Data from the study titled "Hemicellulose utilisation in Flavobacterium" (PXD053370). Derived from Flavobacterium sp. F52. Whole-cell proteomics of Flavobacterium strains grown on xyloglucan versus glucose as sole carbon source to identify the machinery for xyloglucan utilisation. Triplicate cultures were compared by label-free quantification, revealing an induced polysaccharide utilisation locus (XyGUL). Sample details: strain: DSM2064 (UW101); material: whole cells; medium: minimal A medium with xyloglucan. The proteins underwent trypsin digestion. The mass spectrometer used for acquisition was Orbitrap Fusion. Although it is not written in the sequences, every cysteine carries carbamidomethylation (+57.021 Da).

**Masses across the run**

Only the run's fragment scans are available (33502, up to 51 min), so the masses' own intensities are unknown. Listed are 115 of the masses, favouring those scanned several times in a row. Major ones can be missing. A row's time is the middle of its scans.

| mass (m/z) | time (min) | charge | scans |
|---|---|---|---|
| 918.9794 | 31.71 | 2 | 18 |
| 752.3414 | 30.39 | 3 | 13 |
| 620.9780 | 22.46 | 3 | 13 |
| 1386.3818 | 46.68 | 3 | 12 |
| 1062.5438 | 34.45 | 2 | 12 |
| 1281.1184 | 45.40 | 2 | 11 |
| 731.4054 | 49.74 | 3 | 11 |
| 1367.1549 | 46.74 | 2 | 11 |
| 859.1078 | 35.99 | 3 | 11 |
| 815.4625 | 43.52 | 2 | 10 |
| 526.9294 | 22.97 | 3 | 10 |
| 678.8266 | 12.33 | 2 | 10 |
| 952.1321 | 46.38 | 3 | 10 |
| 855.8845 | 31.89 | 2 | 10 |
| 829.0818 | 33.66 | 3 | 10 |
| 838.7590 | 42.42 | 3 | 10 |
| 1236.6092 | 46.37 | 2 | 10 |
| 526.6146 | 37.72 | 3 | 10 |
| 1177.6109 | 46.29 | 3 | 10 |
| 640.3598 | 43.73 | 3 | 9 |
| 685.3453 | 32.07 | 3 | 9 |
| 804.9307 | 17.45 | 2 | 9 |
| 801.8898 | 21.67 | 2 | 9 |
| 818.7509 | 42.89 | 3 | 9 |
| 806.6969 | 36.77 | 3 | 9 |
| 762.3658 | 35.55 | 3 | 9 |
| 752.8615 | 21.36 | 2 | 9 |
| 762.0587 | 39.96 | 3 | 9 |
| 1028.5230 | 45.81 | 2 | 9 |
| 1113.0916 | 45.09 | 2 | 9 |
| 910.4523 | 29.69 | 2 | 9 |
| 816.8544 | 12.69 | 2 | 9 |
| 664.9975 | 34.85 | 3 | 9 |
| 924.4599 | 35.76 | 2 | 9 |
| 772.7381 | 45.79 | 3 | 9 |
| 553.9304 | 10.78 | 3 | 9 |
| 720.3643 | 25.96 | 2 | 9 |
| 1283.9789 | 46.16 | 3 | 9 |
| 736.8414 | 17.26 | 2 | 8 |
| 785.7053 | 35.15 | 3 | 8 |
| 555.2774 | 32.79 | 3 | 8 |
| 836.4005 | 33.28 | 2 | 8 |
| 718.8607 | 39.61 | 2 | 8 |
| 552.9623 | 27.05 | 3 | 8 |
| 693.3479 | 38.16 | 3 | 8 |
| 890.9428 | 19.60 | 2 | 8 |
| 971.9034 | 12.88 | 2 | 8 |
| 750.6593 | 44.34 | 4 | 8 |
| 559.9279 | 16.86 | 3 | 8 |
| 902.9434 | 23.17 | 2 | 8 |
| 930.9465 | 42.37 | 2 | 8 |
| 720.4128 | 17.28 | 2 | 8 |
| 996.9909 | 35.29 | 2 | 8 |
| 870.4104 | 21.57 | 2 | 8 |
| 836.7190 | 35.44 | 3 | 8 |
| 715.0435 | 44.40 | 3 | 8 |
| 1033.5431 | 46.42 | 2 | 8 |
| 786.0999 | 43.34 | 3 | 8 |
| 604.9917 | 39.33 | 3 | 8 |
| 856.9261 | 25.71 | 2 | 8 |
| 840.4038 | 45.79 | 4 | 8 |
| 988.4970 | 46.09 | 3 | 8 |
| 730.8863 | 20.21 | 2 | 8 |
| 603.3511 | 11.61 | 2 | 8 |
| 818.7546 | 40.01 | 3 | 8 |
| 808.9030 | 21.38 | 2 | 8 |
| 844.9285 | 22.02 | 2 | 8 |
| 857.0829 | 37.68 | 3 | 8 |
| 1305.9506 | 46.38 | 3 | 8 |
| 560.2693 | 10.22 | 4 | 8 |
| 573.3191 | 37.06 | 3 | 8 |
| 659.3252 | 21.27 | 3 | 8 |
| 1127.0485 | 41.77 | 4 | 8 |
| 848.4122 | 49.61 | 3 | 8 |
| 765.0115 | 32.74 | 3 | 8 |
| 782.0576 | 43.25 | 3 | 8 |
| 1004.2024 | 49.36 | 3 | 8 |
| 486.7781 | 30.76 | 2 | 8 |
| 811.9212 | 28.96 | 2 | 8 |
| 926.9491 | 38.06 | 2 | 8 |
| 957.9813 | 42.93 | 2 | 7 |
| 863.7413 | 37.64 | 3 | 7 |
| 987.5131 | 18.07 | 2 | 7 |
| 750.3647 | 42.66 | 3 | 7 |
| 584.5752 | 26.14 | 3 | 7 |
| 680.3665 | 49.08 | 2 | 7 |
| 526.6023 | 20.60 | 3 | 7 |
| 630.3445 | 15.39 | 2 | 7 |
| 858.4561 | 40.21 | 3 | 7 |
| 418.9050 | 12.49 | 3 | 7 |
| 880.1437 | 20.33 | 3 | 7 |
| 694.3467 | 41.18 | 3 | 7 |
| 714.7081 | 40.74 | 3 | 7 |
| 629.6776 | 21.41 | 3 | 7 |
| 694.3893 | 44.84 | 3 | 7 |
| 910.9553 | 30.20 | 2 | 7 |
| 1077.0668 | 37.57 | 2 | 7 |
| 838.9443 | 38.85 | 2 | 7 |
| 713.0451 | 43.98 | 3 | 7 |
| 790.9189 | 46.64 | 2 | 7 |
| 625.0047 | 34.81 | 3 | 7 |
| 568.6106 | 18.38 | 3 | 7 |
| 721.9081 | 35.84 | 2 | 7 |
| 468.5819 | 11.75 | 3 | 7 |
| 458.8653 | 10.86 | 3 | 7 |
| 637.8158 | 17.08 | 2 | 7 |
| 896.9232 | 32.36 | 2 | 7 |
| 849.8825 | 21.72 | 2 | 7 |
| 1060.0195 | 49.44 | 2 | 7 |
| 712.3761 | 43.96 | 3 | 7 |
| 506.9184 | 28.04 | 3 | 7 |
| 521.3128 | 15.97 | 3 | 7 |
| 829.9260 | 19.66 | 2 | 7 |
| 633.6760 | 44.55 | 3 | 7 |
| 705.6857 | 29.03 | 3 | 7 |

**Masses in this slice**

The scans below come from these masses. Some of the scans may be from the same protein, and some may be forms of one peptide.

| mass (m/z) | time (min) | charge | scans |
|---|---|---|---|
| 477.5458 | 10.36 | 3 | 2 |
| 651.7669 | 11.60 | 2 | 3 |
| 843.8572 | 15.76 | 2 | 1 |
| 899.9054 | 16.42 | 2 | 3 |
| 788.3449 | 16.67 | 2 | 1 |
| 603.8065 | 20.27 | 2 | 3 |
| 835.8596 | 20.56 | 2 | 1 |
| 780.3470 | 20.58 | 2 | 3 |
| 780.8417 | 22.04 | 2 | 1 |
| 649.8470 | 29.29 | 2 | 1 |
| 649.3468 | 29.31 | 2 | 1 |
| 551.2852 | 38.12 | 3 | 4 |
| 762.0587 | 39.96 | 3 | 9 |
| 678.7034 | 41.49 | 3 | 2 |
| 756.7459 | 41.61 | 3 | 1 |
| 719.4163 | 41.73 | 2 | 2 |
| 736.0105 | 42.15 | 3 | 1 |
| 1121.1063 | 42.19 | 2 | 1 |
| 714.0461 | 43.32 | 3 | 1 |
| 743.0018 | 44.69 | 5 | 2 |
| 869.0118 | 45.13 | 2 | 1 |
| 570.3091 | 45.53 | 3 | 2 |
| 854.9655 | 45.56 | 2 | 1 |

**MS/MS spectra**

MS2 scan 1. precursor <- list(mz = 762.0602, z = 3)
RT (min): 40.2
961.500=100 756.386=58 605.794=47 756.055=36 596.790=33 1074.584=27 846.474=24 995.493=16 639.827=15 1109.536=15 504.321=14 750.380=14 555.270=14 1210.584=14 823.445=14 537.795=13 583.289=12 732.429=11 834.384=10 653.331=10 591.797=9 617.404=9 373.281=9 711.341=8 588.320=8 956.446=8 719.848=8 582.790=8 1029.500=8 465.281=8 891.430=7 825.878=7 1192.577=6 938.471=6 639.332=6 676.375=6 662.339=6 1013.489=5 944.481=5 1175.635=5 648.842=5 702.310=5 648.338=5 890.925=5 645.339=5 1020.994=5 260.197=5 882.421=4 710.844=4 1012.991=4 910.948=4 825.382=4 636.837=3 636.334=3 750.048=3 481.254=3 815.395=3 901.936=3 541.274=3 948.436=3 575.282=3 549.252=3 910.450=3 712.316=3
Assigned peaks:
m/z 260.20: y2
m/z 373.28: y3
m/z 465.28: b4
m/z 481.25: y8 2+
m/z 504.32: y4
m/z 537.80: y9 2+
m/z 588.32: y10 2+
m/z 596.79: b11-NH3 2+
m/z 617.40: y5
m/z 636.33: y11-H2O 2+
m/z 636.84: y11-H2O 2+ isotope
m/z 645.34: y11 2+
m/z 653.33: b12-NH3 2+
m/z 676.38: b6
m/z 710.84: b13-NH3 2+
m/z 711.34: b13-NH3 2+ isotope
m/z 732.43: y6
m/z 756.06: precursor-NH3 3+
m/z 756.39: precursor-NH3 3+ isotope
m/z 823.45: b7
m/z 825.38: b15-NH3 2+
m/z 825.88: b15-NH3 2+ isotope
m/z 846.47: y7
m/z 944.48: y8-NH3
m/z 961.50: y8
m/z 1074.58: y9
m/z 1175.64: y10
m/z 1192.58: b11-NH3
Best hit: IITHPNFNGNTLDNDIMLIK selected as M+1
Est. probability: 90%
Protein: Trypsin (P00761, Sus scrofa), a common contaminant

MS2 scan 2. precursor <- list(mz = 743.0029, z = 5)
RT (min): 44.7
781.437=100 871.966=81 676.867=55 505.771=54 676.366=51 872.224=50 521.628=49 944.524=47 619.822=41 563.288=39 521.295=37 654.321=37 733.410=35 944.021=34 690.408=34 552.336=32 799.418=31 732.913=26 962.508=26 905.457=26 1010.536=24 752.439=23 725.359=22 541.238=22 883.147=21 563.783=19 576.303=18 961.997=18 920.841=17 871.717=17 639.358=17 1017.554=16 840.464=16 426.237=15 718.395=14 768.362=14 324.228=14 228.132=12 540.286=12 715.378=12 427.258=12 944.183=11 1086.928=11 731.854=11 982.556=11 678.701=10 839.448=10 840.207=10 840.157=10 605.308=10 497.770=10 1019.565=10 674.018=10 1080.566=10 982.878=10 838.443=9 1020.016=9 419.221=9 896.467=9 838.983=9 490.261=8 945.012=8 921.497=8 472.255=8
Assigned peaks:
m/z 228.13: b2
m/z 324.23: internal LPL
m/z 505.77: y9 2+
m/z 521.30: y14 3+
m/z 521.63: y14 3+ isotope
m/z 541.24: internal PEWQ
m/z 552.34: internal PLIID
m/z 563.29: y10 2+
m/z 576.30: y5
m/z 619.82: y11 2+
m/z 654.32: internal PEWQI
m/z 676.37: y12 2+
m/z 676.87: y12 2+ isotope
m/z 678.70: y18 3+
m/z 725.36: internal PEWQIA
m/z 732.91: y13 2+
m/z 733.41: y13 2+ isotope
m/z 768.36: b6
m/z 781.44: y14 2+
m/z 839.45: b14 2+
m/z 896.47: y8-NH3
m/z 944.02: y17 2+
m/z 944.18: y25 3+
m/z 944.52: y17 2+ isotope
m/z 1010.54: y9
m/z 1017.55: y18 2+
Best hit: NIPEWQIAIELQNKFPDLPLIIDPSHITGDRK
Est. probability: 90%
Protein: chorismate mutase (aroF, A0AAC9D037, Flavobacterium anhuiense)

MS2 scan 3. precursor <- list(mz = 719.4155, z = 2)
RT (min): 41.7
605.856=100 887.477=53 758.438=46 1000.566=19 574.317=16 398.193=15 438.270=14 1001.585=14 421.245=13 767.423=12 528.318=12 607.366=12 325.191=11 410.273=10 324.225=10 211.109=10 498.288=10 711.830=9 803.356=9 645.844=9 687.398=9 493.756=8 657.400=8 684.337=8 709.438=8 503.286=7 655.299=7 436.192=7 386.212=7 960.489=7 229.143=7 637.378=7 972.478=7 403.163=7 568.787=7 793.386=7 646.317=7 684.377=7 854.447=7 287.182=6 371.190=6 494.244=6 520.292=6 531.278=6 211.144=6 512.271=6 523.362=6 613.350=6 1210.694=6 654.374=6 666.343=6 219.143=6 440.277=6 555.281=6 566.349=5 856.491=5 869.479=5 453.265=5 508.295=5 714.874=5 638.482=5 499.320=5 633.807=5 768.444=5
Assigned peaks:
m/z 211.11: b2-NH3
m/z 211.14: internal PL
m/z 324.23: internal PLI
m/z 325.19: b3
m/z 410.27: a4
m/z 421.25: b4-NH3
m/z 438.27: b4
m/z 503.29: y4
m/z 574.32: y5
m/z 605.86: y11 2+
m/z 654.37: y12-NH3 2+
m/z 687.40: y6
m/z 758.44: y7
m/z 869.48: y8-H2O
m/z 887.48: y8
m/z 1000.57: y9
m/z 1210.69: y11
Best hit: LNPLIEAIAINEK
Est. probability: 99%

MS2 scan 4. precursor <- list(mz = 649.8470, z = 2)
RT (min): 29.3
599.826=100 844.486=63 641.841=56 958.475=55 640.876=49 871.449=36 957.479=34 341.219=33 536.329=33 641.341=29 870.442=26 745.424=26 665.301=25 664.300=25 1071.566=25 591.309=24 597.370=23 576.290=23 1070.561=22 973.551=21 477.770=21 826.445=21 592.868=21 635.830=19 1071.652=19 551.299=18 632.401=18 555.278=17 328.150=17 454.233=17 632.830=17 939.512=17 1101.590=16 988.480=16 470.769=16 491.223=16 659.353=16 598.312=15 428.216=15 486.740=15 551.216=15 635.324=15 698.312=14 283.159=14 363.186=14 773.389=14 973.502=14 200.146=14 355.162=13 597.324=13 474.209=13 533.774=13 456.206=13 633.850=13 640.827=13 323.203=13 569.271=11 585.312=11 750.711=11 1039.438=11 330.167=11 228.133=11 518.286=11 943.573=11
Assigned peaks:
m/z 228.13: b2
m/z 323.20: b3-H2O
m/z 341.22: b3
m/z 576.29: b10 2+
m/z 640.83: precursor-NH3 2+
m/z 641.34: y5-H2O
m/z 659.35: y5
m/z 773.39: y6
m/z 870.44: y7
m/z 871.45: y7 isotope
m/z 957.48: y8
m/z 958.48: y8 isotope
m/z 1070.56: y9
m/z 1071.57: y9 isotope
Best hit: NLLSPNHDLFK selected as M+1
Est. probability: 50%
Runners-up: NLLSPNHDIFK selected as M+1 (confidence 50%)
Protein: Glycosyl hydrolase-like 10 domain-containing protein (BB050_00521, A0AAC9D157, Flavobacterium anhuiense)

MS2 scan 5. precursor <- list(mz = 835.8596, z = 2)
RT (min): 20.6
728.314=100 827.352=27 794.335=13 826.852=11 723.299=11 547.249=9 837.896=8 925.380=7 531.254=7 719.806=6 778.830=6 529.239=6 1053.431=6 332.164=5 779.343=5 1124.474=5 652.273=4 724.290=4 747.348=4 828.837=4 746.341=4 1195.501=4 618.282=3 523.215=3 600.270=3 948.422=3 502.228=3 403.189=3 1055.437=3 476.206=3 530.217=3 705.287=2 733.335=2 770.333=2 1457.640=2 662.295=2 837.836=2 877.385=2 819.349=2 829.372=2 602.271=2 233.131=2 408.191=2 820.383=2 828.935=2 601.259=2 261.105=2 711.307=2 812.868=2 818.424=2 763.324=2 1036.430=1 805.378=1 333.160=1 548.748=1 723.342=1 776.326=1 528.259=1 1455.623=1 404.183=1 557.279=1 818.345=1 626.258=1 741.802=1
Assigned peaks:
m/z 408.19: y3
m/z 476.21: b4
m/z 523.22: y4
m/z 529.24: b5-H2O
m/z 530.22: b5-NH3
m/z 531.25: internal PYAAQ
m/z 547.25: b5
m/z 600.27: b6-H2O
m/z 601.26: b6-NH3
m/z 618.28: b6
m/z 662.30: internal PYAAQM
m/z 705.29: y6-H2O
m/z 719.81: y13-NH3 2+
m/z 723.30: y6
m/z 728.31: y13 2+
m/z 746.34: b7
m/z 770.33: y14-NH3 2+
m/z 776.33: y7-H2O
m/z 778.83: y14 2+
m/z 794.34: y7
m/z 826.85: precursor-H2O 2+
m/z 827.35: precursor-NH3 2+
m/z 877.39: b8
m/z 925.38: y8
m/z 948.42: b9
m/z 1053.43: y9
m/z 1124.47: y10
m/z 1195.50: y11
m/z 1455.62: y13
Best hit: NTPYAAQMAAEDCTK
Est. probability: 99%
Protein: Small ribosomal subunit protein uS11 (rpsK, A0A1G5J9A0, Flavobacterium anhuiense)

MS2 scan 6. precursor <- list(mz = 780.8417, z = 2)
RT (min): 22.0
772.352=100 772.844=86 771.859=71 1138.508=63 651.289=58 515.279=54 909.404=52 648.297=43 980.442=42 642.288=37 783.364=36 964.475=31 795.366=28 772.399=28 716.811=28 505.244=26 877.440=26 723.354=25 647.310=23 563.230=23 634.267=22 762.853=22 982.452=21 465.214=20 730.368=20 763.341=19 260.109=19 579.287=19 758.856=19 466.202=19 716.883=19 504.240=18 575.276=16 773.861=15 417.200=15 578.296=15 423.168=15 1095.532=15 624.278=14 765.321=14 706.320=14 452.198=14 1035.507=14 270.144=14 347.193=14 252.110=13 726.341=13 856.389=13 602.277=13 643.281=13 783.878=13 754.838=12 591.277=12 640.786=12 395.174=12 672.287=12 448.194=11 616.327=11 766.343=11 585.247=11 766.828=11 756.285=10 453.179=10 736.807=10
Assigned peaks:
m/z 260.11: b3
m/z 395.17: a4
m/z 423.17: b4
m/z 453.18: internal MYGT
m/z 504.24: y4
m/z 563.23: b6-H2O
m/z 591.28: y5
m/z 634.27: b7-H2O
m/z 642.29: y12-H2O 2+
m/z 648.30: y6
m/z 651.29: y12 2+
m/z 716.81: y13 2+
m/z 736.81: y14-NH3 2+
m/z 795.37: y7
m/z 909.40: y8
m/z 980.44: y9
m/z 1138.51: y11
Best hit: AGMYGTANFGSNN(deam)QK
Est. probability: 35%
Runners-up: AGMYGTANFGSN(deam)NQK (confidence 30%); AGMYGTANFGSNNQ(deam)K (confidence 20%); other (confidence 15%)

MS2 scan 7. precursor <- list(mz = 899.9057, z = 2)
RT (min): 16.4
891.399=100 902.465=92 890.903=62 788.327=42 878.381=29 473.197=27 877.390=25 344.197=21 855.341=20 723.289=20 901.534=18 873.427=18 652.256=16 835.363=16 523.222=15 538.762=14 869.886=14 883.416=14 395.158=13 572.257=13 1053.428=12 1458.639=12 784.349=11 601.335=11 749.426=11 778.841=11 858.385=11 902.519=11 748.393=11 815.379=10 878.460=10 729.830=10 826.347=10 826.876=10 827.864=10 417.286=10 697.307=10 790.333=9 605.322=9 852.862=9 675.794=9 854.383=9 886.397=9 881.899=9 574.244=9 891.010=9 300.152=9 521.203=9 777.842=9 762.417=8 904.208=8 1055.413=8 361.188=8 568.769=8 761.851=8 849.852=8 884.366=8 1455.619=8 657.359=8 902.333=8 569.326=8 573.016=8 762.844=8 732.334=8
Relative to scan 5, this peptide measures about 128.09 Da heavier. The peaks in common include scan 5's y4, y6, y9, y13 and y14 2+.
Assigned peaks:
m/z 344.20: b3
m/z 523.22: y4
m/z 538.76: b10 2+
m/z 652.26: y5
m/z 723.29: y6
m/z 778.84: y14 2+
m/z 890.90: precursor-H2O 2+
m/z 891.40: precursor-NH3 2+
m/z 1053.43: y9
m/z 1455.62: y13
Best hit: KNTPYAAQMAAEDCTK
Est. probability: 90%
Protein: Small ribosomal subunit protein uS11 (rpsK, A0A1G5J9A0, Flavobacterium anhuiense)

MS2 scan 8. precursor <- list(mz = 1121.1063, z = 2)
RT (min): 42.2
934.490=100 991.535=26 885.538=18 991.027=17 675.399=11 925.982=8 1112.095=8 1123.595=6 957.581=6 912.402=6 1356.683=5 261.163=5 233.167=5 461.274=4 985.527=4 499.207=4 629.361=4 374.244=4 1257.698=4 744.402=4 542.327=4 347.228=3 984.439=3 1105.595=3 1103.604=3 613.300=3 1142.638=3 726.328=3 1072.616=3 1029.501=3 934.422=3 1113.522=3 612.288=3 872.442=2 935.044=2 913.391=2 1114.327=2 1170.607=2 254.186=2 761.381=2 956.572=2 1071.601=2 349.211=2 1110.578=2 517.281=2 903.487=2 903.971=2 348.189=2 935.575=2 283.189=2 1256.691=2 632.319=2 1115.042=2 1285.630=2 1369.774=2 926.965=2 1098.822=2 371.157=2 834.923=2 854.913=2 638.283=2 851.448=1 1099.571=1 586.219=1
Assigned peaks:
m/z 233.17: a2
m/z 261.16: b2
m/z 347.23: y3
m/z 371.16: internal PASD
m/z 374.24: b3
m/z 461.27: y4
m/z 542.33: b5
m/z 629.36: b6
m/z 675.40: y6
m/z 744.40: b7
m/z 872.44: b8
m/z 885.54: y8
m/z 925.98: y18-NH3 2+
m/z 934.49: y18 2+
m/z 956.57: y9
m/z 985.53: b9
m/z 991.03: y19 2+
m/z 991.54: y19 2+ isotope
m/z 1071.60: y10
m/z 1099.57: b10
m/z 1112.10: precursor-H2O 2+
m/z 1142.64: y11
m/z 1170.61: b11
m/z 1256.69: y12
m/z 1285.63: b12
m/z 1356.68: b13
m/z 1369.77: y13
Best hit: FLLPASDQLNADAPITLNSLK
Est. probability: 99%

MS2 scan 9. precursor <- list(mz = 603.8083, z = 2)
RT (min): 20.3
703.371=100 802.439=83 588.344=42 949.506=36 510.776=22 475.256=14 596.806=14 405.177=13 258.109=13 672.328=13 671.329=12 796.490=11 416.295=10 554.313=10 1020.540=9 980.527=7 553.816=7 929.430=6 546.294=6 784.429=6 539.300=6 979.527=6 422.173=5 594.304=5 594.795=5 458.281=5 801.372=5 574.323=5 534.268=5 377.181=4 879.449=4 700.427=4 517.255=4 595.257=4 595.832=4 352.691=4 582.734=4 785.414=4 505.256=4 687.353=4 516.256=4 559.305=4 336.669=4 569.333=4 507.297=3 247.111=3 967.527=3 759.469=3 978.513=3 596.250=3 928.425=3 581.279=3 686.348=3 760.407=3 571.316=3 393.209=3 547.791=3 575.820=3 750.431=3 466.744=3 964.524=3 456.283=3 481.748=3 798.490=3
Assigned peaks:
m/z 258.11: b3
m/z 377.18: a4
m/z 393.21: y7-NH3 2+
m/z 405.18: b4
m/z 416.30: y3
m/z 466.74: y8-NH3 2+
m/z 475.26: y8 2+
m/z 510.78: y9 2+
m/z 546.29: y10 2+
m/z 571.32: y5-NH3
m/z 588.34: y5
m/z 686.35: y6-NH3
m/z 703.37: y6
m/z 784.43: y7-H2O
m/z 785.41: y7-NH3
m/z 802.44: y7
m/z 949.51: y8
m/z 1020.54: y9
Best hit: DAAFVDGDKIR
Est. probability: 99%

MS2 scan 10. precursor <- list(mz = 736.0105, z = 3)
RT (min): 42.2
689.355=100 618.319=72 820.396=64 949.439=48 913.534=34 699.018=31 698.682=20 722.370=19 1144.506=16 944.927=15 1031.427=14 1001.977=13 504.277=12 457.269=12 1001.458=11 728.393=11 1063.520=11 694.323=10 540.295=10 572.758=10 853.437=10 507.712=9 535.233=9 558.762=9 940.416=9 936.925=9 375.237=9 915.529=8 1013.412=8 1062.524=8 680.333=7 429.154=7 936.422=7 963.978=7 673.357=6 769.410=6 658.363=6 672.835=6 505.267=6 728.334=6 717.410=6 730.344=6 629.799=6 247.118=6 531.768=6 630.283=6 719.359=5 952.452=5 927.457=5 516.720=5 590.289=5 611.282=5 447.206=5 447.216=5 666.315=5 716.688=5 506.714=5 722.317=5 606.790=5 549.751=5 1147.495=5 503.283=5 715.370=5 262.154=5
Assigned peaks:
m/z 262.15: y2
m/z 375.24: y3
m/z 447.22: b4
m/z 504.28: y4
m/z 531.77: y9 2+
m/z 572.76: b10 2+
m/z 618.32: y5
m/z 680.33: y12-H2O 2+
m/z 689.36: y6
m/z 730.34: precursor-NH3 3+
m/z 820.40: y7
m/z 936.42: y16-NH3 2+
m/z 936.93: y16-NH3 2+ isotope
m/z 944.93: y16 2+
m/z 949.44: y8
m/z 1001.46: y17 2+
m/z 1013.41: b9-H2O
m/z 1031.43: b9
m/z 1062.52: y9
m/z 1144.51: b10
Best hit: GFIEMNHDSILEMANELSR
Est. probability: 99%

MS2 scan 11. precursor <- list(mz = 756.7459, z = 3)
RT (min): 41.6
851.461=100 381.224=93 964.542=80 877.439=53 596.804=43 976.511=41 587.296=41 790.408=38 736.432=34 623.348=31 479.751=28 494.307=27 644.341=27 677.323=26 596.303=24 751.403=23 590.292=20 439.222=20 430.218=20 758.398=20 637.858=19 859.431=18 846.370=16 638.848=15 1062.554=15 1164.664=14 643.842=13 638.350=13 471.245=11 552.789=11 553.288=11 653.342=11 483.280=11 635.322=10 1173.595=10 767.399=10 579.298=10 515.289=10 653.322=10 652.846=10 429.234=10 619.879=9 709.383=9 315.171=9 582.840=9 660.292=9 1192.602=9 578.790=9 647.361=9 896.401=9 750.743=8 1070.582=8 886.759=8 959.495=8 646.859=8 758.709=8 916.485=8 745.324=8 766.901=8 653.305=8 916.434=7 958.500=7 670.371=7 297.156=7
Assigned peaks:
m/z 381.22: y3
m/z 429.23: internal SLLD
m/z 430.22: b8-H2O 2+
m/z 439.22: b8 2+
m/z 471.25: internal LDLE
m/z 479.75: b9-H2O 2+
m/z 494.31: y4
m/z 552.79: b10 2+
m/z 553.29: b10 2+ isotope
m/z 582.84: y10 2+
m/z 587.30: b11-H2O 2+
m/z 590.29: b5
m/z 596.30: b11 2+
m/z 623.35: y5
m/z 637.86: y11-H2O 2+
m/z 638.35: y11-NH3 2+
m/z 638.85: y11-NH3 2+ isotope
m/z 643.84: b12-H2O 2+
m/z 644.34: b12-NH3 2+
m/z 646.86: y11 2+
m/z 647.36: y11 2+ isotope
m/z 652.85: b12 2+
m/z 653.34: b12 2+ isotope
m/z 660.29: b6-NH3
m/z 677.32: b6
m/z 709.38: b13 2+
m/z 736.43: y6
m/z 750.74: precursor-H2O 3+
m/z 758.40: b14-NH3 2+
m/z 766.90: b14 2+
m/z 767.40: b14 2+ isotope
m/z 790.41: b7
m/z 851.46: y7
m/z 859.43: b8-H2O
m/z 877.44: b8
m/z 958.50: b9-H2O
m/z 959.50: b9-NH3
m/z 964.54: y8
m/z 976.51: b9
m/z 1164.66: y10
m/z 1173.60: b11-H2O
Best hit: KFNAESLSVQSLLDLEIPHK
Est. probability: 99%
Protein: Thiamine biosynthesis protein ThiS (NU08_3774, A0A444VU71, Flavobacterium anhuiense)

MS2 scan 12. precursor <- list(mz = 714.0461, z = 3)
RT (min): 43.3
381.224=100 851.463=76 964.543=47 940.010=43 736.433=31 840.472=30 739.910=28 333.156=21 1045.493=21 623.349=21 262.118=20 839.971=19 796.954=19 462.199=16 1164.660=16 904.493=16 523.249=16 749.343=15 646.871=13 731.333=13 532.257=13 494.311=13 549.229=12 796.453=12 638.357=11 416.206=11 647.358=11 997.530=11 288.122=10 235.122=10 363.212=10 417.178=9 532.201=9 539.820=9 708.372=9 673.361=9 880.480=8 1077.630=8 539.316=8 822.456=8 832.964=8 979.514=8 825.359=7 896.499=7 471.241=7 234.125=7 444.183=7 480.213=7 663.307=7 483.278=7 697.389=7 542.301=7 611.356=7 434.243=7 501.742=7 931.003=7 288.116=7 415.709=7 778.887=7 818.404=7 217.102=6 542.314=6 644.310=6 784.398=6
Against scan 11, the neutral mass is about 128.10 Da lighter. The peaks in common include scan 11's y3, y4, y5, y6, y7, y8, y10 and y11 2+. Shifted by that mass: that scan's b5 to 462.20 (b4 here), b6 to 549.23 (b5 here), b8 to 749.34 (b7 here).
Assigned peaks:
m/z 234.13: a2
m/z 262.12: b2
m/z 288.12: internal AES
m/z 333.16: b3
m/z 363.21: y3-H2O
m/z 381.22: y3
m/z 444.18: b4-H2O
m/z 462.20: b4
m/z 471.24: internal LDLE
m/z 494.31: y4
m/z 532.20: b5-NH3
m/z 539.32: y9 2+
m/z 539.82: y9 2+ isotope
m/z 549.23: b5
m/z 623.35: y5
m/z 638.36: y11-NH3 2+
m/z 644.31: b6-H2O
m/z 646.87: y11 2+
m/z 708.37: precursor-NH3 3+
m/z 731.33: b7-H2O
m/z 736.43: y6
m/z 739.91: y13 2+
m/z 749.34: b7
m/z 796.45: y14 2+
m/z 796.95: y14 2+ isotope
m/z 839.97: y15 2+
m/z 840.47: y15 2+ isotope
m/z 851.46: y7
m/z 904.49: y16 2+
m/z 931.00: y17-H2O 2+
m/z 940.01: y17 2+
m/z 964.54: y8
m/z 1045.49: b10-H2O
m/z 1077.63: y9
m/z 1164.66: y10
Best hit: FNAESLSVQSLLDLEIPHK
Est. probability: 99%
Protein: Thiamine biosynthesis protein ThiS (NU08_3774, A0A444VU71, Flavobacterium anhuiense)

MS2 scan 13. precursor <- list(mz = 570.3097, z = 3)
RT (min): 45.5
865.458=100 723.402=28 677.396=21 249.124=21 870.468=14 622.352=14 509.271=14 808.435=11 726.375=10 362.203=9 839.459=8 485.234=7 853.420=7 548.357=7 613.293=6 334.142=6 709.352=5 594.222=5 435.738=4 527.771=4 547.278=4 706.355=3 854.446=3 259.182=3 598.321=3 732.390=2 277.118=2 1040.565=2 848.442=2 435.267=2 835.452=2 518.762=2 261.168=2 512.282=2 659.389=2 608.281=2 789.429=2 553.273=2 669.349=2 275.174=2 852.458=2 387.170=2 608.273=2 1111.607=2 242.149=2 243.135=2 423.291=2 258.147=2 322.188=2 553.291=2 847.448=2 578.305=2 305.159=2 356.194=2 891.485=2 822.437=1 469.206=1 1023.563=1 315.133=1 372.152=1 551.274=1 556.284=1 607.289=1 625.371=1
Assigned peaks:
m/z 242.15: internal LAG
m/z 258.15: y2-NH3
m/z 275.17: y2
m/z 356.19: b3
m/z 362.20: y3
m/z 372.15: internal NQE
m/z 435.74: y7 2+
m/z 485.23: b4
m/z 509.27: y4
m/z 512.28: y9-NH3 2+
m/z 598.32: b5
m/z 622.35: y5
m/z 669.35: b6
m/z 709.35: b7-NH3
m/z 723.40: y6
m/z 726.38: b7
m/z 732.39: y13-H2O 2+
m/z 789.43: y14-H2O 2+
m/z 822.44: b8-NH3
m/z 839.46: b8
m/z 852.46: y7-H2O
m/z 870.47: y7
m/z 1023.56: y9-NH3
m/z 1040.57: y9
m/z 1111.61: y10
Best hit: INQELAGLFTLFSQK
Est. probability: 99%

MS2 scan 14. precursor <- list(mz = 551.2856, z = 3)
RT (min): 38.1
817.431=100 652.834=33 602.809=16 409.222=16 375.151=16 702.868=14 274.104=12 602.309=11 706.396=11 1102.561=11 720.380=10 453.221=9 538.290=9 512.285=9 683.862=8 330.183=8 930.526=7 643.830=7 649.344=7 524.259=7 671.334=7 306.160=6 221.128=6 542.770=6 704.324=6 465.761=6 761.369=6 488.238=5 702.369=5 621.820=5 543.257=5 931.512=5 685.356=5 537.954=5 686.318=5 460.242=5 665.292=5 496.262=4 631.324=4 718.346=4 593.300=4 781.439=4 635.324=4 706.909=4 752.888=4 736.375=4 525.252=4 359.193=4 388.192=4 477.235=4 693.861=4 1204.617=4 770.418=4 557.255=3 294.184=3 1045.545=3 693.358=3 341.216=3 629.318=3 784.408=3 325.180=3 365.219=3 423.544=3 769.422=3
Assigned peaks:
m/z 221.13: a2
m/z 274.10: internal TGD
m/z 294.18: y2
m/z 325.18: y5 2+
m/z 330.18: b3-H2O
m/z 359.19: internal VTTG
m/z 365.22: y3
m/z 375.15: internal TTGD
m/z 409.22: y7 2+
m/z 453.22: internal PAHF
m/z 465.76: y8 2+
m/z 512.29: y4
m/z 524.26: internal PAHFA
m/z 593.30: y11-H2O 2+
m/z 602.31: y11 2+
m/z 602.81: y11 2+ isotope
m/z 635.32: b12-H2O 2+
m/z 643.83: y12-H2O 2+
m/z 649.34: y5
m/z 652.83: y12 2+
m/z 693.36: y13-H2O 2+
m/z 693.86: y13-NH3 2+
m/z 702.37: y13 2+
m/z 704.32: b7-H2O
m/z 720.38: y6
m/z 752.89: y14 2+
m/z 817.43: y7
m/z 930.53: y8
m/z 1045.55: y9
m/z 1102.56: y10
Best hit: FTVTTGDIPAHFAFK
Est. probability: 99%

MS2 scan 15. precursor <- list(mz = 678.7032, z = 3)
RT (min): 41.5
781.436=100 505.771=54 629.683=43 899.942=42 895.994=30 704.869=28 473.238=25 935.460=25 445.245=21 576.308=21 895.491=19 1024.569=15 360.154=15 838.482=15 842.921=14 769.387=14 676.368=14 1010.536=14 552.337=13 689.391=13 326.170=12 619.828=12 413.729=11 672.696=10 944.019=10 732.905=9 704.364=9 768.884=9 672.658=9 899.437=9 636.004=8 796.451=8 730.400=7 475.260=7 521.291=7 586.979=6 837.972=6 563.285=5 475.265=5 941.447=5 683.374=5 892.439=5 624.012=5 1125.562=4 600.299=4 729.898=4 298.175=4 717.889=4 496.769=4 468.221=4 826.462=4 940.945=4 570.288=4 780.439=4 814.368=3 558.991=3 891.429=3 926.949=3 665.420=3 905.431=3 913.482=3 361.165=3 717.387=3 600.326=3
Against scan 2, this peptide measures about 1676.89 Da lighter. Recurring here: scan 2's y9, y9 2+, y10 2+, y11 2+, y12 2+, y13 2+, y14 2+ and y17 2+.
Assigned peaks:
m/z 326.17: internal PDL
m/z 360.15: b3
m/z 413.73: y7 2+
m/z 445.25: a4
m/z 473.24: b4
m/z 475.26: y4
m/z 496.77: y9-H2O 2+
m/z 505.77: y9 2+
m/z 552.34: internal PLIID
m/z 558.99: y15 3+
m/z 563.29: y10 2+
m/z 570.29: b5
m/z 576.31: y5
m/z 619.83: y11 2+
m/z 629.68: y17 3+
m/z 672.70: precursor-H2O 3+
m/z 676.37: y12 2+
m/z 683.37: b6
m/z 689.39: y6
m/z 729.90: b13 2+
m/z 732.91: y13 2+
m/z 781.44: y14 2+
m/z 796.45: b7
m/z 837.97: y15 2+
m/z 895.49: y16 2+
m/z 895.99: y16 2+ isotope
m/z 913.48: y8
m/z 944.02: y17 2+
m/z 1010.54: y9
m/z 1024.57: b9
m/z 1125.56: y10
Best hit: FPDLPLIIDPSHITGDRK
Est. probability: 99%
Protein: chorismate mutase (aroF, A0AAC9D037, Flavobacterium anhuiense)

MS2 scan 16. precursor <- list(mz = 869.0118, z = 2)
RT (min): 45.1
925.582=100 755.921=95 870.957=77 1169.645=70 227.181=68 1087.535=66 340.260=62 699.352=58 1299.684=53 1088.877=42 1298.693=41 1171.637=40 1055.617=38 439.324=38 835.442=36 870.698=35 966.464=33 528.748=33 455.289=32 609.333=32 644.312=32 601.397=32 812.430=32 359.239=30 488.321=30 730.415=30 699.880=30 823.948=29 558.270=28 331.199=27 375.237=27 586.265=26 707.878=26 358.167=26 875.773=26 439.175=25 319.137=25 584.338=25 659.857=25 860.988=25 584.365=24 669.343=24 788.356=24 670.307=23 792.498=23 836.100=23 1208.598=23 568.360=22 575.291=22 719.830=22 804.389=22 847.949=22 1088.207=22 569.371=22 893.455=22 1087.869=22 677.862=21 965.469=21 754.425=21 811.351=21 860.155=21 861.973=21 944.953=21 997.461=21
Assigned peaks:
m/z 340.26: b3
m/z 439.32: b4
m/z 488.32: y4
m/z 568.36: b5
m/z 584.37: y5-NH3
m/z 601.40: y5
m/z 755.92: y13 2+
m/z 812.43: b7
m/z 925.58: y8
m/z 1169.65: y10
m/z 1298.69: y11
Best hit: LLIVEDEPNLLSILR
Est. probability: 99%
Protein: DNA-binding response regulator, OmpR family, contains REC and winged-helix (WHTH) domain (cusR, A0AAC9D3Y2, Flavobacterium anhuiense)

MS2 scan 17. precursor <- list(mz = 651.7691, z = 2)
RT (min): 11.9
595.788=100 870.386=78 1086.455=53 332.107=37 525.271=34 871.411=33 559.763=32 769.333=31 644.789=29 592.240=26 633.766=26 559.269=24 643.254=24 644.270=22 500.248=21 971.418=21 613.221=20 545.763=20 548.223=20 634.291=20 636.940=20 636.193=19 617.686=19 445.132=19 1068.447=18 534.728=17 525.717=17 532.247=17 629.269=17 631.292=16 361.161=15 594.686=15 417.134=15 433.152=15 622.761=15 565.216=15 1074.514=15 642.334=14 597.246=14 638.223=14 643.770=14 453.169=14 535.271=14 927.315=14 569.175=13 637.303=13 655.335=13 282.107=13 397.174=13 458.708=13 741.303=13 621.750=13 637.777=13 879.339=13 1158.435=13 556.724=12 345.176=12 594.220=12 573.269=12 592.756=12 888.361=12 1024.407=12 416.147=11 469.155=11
Assigned peaks:
m/z 332.11: b3
m/z 345.18: y3-NH3
m/z 433.15: b4
m/z 525.27: y4
m/z 534.73: y9-H2O 2+
m/z 592.24: y10-H2O 2+
m/z 643.25: precursor-NH3 2+
m/z 769.33: y6
m/z 870.39: y7
m/z 971.42: y8
m/z 1068.45: y9-H2O
m/z 1086.46: y9
Best hit: TDDTTDEYSQK
Est. probability: 99%
Protein: chorismate mutase (aroF, A0AAC9D037, Flavobacterium anhuiense)

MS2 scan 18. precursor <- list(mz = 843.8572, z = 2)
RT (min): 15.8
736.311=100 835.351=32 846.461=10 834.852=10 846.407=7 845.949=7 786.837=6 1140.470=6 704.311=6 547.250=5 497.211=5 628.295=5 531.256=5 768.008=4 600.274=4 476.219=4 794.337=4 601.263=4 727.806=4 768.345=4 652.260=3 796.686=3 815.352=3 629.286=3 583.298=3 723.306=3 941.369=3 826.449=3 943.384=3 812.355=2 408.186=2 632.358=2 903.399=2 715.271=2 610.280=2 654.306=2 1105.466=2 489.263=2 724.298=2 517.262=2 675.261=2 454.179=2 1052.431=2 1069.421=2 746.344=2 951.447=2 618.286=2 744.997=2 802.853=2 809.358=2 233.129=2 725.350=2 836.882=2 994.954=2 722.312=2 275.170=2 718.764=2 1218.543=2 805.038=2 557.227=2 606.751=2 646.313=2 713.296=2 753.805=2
Compared with scan 5, this peptide measures about 16.00 Da heavier. Shared peaks include scan 5's b5, b6, b7, y3, y6 and y7. Moved by the same mass, divided by the ion's charge: that scan's y8 to 941.37, y9 to 1069.42, y10 to 1140.47, y13 2+ to 736.31, y14 2+ to 786.84.
Assigned peaks:
m/z 408.19: y3
m/z 476.22: b4
m/z 531.26: internal PYAAQ
m/z 547.25: b5
m/z 600.27: b6-H2O
m/z 601.26: b6-NH3
m/z 618.29: b6
m/z 652.26: y5
m/z 704.31: y13-CH4SO 2+
m/z 723.31: y6
m/z 727.81: y13-NH3 2+
m/z 736.31: y13 2+
m/z 746.34: b7
m/z 786.84: y14 2+
m/z 794.34: y7
m/z 834.85: precursor-H2O 2+
m/z 835.35: precursor-NH3 2+
m/z 941.37: y8
m/z 1069.42: y9
m/z 1140.47: y10
Best hit: NTPYAAQM(ox)AAEDCTK
Est. probability: 99%
Protein: Small ribosomal subunit protein uS11 (rpsK, A0A1G5J9A0, Flavobacterium anhuiense)

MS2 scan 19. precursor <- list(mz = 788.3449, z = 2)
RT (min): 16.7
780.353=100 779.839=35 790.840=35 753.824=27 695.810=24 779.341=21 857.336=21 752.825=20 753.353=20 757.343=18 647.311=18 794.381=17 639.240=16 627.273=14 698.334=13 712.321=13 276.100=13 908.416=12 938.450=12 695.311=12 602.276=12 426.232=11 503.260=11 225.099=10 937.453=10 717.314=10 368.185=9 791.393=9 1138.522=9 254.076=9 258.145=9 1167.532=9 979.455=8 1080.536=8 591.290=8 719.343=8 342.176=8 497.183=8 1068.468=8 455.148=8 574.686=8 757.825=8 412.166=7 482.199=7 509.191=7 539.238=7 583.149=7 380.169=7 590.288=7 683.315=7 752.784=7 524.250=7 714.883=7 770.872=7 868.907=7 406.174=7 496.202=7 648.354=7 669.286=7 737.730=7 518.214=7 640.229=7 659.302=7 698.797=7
Assigned peaks:
m/z 258.15: y2-NH3
m/z 276.10: b3
m/z 406.17: internal NFGS
m/z 503.26: y4
m/z 590.29: y5
m/z 647.31: y6
m/z 752.83: y14 2+
m/z 779.34: precursor-H2O 2+
m/z 779.84: precursor-NH3 2+
m/z 794.38: y7
m/z 908.42: y8
m/z 979.46: y9
Best hit: AGM(ox)YGTANFGSNNQK
Est. probability: 99%

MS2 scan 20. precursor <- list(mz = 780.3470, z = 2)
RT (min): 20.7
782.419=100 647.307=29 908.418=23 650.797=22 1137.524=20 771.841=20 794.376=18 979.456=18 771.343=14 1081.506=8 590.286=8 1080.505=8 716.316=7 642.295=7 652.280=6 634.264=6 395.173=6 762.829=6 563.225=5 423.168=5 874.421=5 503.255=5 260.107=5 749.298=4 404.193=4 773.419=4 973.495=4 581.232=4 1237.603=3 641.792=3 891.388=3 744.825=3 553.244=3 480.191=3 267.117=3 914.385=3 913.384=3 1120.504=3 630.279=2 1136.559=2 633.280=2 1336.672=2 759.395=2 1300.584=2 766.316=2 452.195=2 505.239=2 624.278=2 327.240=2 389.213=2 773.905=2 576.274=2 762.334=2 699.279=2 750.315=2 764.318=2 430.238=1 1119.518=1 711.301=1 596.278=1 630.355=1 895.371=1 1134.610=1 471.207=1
Against scan 19, the neutral mass is about 16.00 Da lighter. Recurring here: that scan's y4, y5, y6, y7, y8 and y9. Moved by the same mass, divided by the ion's charge: scan 19's b3 to 260.11, y14 2+ to 744.83.
Assigned peaks:
m/z 260.11: b3
m/z 389.21: y3
m/z 395.17: a4
m/z 423.17: b4
m/z 452.20: a5
m/z 480.19: b5
m/z 503.26: y4
m/z 553.24: a6
m/z 563.23: b6-H2O
m/z 581.23: b6
m/z 590.29: y5
m/z 624.28: a7
m/z 630.28: y6-NH3
m/z 634.26: b7-H2O
m/z 641.79: y12-H2O 2+
m/z 647.31: y6
m/z 650.80: y12 2+
m/z 652.28: b7
m/z 716.32: y13 2+
m/z 744.83: y14 2+
m/z 766.32: b8
m/z 771.34: precursor-H2O 2+
m/z 771.84: precursor-H2O 2+ isotope
m/z 794.38: y7
m/z 891.39: y8-NH3
m/z 895.37: b9-H2O
m/z 908.42: y8
m/z 913.38: b9
m/z 914.39: b9 isotope
m/z 979.46: y9
m/z 1080.51: y10
m/z 1081.51: y10 isotope
m/z 1119.52: y11-H2O
m/z 1120.50: y11-NH3
m/z 1137.52: y11
m/z 1300.58: y12
Best hit: AGMYGTANFGSNNQK
Est. probability: 99%

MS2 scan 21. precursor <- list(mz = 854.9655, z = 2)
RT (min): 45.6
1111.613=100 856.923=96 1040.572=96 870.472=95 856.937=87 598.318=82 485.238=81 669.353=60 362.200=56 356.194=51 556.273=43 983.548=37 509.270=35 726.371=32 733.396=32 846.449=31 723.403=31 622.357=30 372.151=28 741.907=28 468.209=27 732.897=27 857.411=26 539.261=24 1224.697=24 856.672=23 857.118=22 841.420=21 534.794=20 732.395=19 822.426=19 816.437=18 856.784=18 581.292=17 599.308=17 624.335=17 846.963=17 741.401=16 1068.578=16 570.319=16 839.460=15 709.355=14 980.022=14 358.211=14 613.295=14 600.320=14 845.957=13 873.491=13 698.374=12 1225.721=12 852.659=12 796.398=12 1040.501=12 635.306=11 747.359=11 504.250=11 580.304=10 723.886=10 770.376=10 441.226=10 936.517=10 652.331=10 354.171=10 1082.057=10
The same neutral mass as scan 13, in a different charge state and at about the same time. Shared peaks include scan 13's b8, y3, y4, y5, y6, y7, y9 and y10.
Assigned peaks:
m/z 356.19: b3
m/z 362.20: y3
m/z 372.15: internal NQE
m/z 468.21: b4-NH3
m/z 485.24: b4
m/z 509.27: y4
m/z 570.32: a5
m/z 580.30: b5-H2O
m/z 581.29: b5-NH3
m/z 598.32: b5
m/z 622.36: y5
m/z 652.33: b6-NH3
m/z 669.35: b6
m/z 709.36: b7-NH3
m/z 723.40: y6
m/z 726.37: b7
m/z 732.40: y13-H2O 2+
m/z 732.90: y13-NH3 2+
m/z 733.40: y13-NH3 2+ isotope
m/z 741.40: y13 2+
m/z 741.91: y13 2+ isotope
m/z 822.43: b8-NH3
m/z 839.46: b8
m/z 845.96: precursor-H2O 2+
m/z 846.45: precursor-NH3 2+
m/z 870.47: y7
m/z 983.55: y8
m/z 1040.57: y9
m/z 1111.61: y10
m/z 1224.70: y11
Best hit: INQELAGLFTLFSQK
Est. probability: 99%

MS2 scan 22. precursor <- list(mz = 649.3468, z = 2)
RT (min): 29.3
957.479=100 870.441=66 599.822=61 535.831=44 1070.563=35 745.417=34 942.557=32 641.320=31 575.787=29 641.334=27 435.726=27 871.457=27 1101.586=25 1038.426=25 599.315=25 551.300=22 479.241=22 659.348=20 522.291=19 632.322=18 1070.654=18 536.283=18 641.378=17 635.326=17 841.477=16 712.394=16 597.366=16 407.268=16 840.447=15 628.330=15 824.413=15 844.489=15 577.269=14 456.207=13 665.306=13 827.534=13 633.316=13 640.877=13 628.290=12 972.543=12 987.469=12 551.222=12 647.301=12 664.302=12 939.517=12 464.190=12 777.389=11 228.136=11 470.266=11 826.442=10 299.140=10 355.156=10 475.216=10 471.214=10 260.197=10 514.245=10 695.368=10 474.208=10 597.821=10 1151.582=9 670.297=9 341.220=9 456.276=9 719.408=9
Assigned peaks:
m/z 228.14: b2
m/z 341.22: b3
m/z 407.27: y3
m/z 435.73: y7 2+
m/z 464.19: internal PNHD
m/z 479.24: y8 2+
m/z 522.29: y4
m/z 577.27: internal PNHDI
m/z 641.33: y5-H2O
m/z 659.35: y5
m/z 870.44: y7
m/z 957.48: y8
m/z 1070.56: y9
m/z 1151.58: b10
Best hit: NLLSPNHDIFK
Est. probability: 85%
Runners-up: NLLSPNHDLFK (confidence 15%)
Protein: Glycosyl hydrolase-like 10 domain-containing protein (BB050_00521, A0AAC9D157, Flavobacterium anhuiense)

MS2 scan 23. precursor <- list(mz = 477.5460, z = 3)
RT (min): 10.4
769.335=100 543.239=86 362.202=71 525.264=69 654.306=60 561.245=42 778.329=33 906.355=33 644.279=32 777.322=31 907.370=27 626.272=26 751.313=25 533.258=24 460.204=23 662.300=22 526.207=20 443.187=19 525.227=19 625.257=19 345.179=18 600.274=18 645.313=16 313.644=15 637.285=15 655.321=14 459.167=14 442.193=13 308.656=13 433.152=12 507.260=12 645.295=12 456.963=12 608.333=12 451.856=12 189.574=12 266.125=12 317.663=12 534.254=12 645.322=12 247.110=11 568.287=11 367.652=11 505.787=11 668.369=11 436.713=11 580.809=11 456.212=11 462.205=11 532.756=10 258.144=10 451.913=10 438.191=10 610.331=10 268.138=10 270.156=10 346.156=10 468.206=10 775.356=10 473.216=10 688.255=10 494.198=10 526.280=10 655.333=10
Relative to scan 17, this peptide measures about 128.09 Da heavier. Recurring here: that scan's y4 and y6. Shifted by that mass: scan 17's b3 to 460.20 (b4 here), b4 to 561.25 (b5 here).
Assigned peaks:
m/z 258.14: y2-NH3
m/z 345.18: b3
m/z 362.20: y3
m/z 433.15: internal TDDT
m/z 442.19: b4-H2O
m/z 460.20: b4
m/z 507.26: y4-H2O
m/z 525.26: y4
m/z 526.21: b9-H2O 2+
m/z 533.26: a5
m/z 543.24: b5-H2O
m/z 561.25: b5
m/z 637.29: y5-NH3
m/z 644.28: b6-H2O
m/z 654.31: y5
m/z 662.30: b6
m/z 751.31: y6-H2O
m/z 769.34: y6
m/z 777.32: b7
m/z 906.36: b8
Best hit: KTDDTTDEYSQK
Est. probability: 99%
Protein: chorismate mutase (aroF, A0AAC9D037, Flavobacterium anhuiense)

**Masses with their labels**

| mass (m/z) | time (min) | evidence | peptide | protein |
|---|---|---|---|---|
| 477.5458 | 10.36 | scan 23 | KTDDTTDEYSQK | aroF |
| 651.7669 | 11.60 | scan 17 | TDDTTDEYSQK | aroF |
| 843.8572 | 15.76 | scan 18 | NTPYAAQM(ox)AAEDCTK | rpsK |
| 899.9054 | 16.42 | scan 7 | KNTPYAAQMAAEDCTK | rpsK |
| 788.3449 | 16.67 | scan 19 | AGM(ox)YGTANFGSNNQK | - |
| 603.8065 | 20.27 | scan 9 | DAAFVDGDKIR | - |
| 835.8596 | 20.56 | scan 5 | NTPYAAQMAAEDCTK | rpsK |
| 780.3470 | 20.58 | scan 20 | AGMYGTANFGSNNQK | - |
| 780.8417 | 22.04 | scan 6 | AGMYGTANFGSNN(deam)QK (site uncertain) | - |
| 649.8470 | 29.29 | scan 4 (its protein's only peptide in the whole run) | NLLSPNHDLFK selected as M+1 (I or L uncertain) | Glycosyl hydrolase-like 10 domain-containing protein (A0AAC9D157) (rests on one peptide) |
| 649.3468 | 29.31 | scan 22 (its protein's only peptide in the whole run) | NLLSPNHDIFK | Glycosyl hydrolase-like 10 domain-containing protein (A0AAC9D157) (rests on one peptide) |
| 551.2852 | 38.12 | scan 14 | FTVTTGDIPAHFAFK | - |
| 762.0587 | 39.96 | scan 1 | IITHPNFNGNTLDNDIMLIK selected as M+1 | Trypsin (P00761) of Sus scrofa, a contaminant |
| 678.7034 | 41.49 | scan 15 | FPDLPLIIDPSHITGDRK | aroF |
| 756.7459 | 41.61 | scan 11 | KFNAESLSVQSLLDLEIPHK | Thiamine biosynthesis protein ThiS (A0A444VU71) |
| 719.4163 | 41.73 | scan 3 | LNPLIEAIAINEK | - |
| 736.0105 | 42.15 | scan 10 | GFIEMNHDSILEMANELSR | - |
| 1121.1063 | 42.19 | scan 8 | FLLPASDQLNADAPITLNSLK | - |
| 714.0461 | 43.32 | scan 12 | FNAESLSVQSLLDLEIPHK | Thiamine biosynthesis protein ThiS (A0A444VU71) |
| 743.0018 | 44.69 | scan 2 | NIPEWQIAIELQNKFPDLPLIIDPSHITGDRK | aroF |
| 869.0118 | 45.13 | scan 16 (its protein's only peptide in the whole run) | LLIVEDEPNLLSILR | cusR (rests on one peptide) |
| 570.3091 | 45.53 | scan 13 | INQELAGLFTLFSQK | - |
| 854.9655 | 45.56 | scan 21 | INQELAGLFTLFSQK | - |

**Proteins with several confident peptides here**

- Scans 2, 15, 17 and 23: 4 peptides of chorismate mutase (aroF, A0AAC9D037, Flavobacterium anhuiense). These scans cover residues 178-209 and 261-272 of its 360 residues.
- Scans 4 and 22: 2 peptides of Glycosyl hydrolase-like 10 domain-containing protein (BB050_00521, A0AAC9D157, Flavobacterium anhuiense). These scans cover residues 145-155 of its 523 residues.
- Scans 5, 7 and 18: 2 peptides of Small ribosomal subunit protein uS11 (rpsK, A0A1G5J9A0, Flavobacterium anhuiense). These scans cover residues 55-70 of its 127 residues.
- Scans 11 and 12: 2 peptides of Thiamine biosynthesis protein ThiS (NU08_3774, A0A444VU71, Flavobacterium anhuiense). These scans cover residues 11-30 of its 68 residues.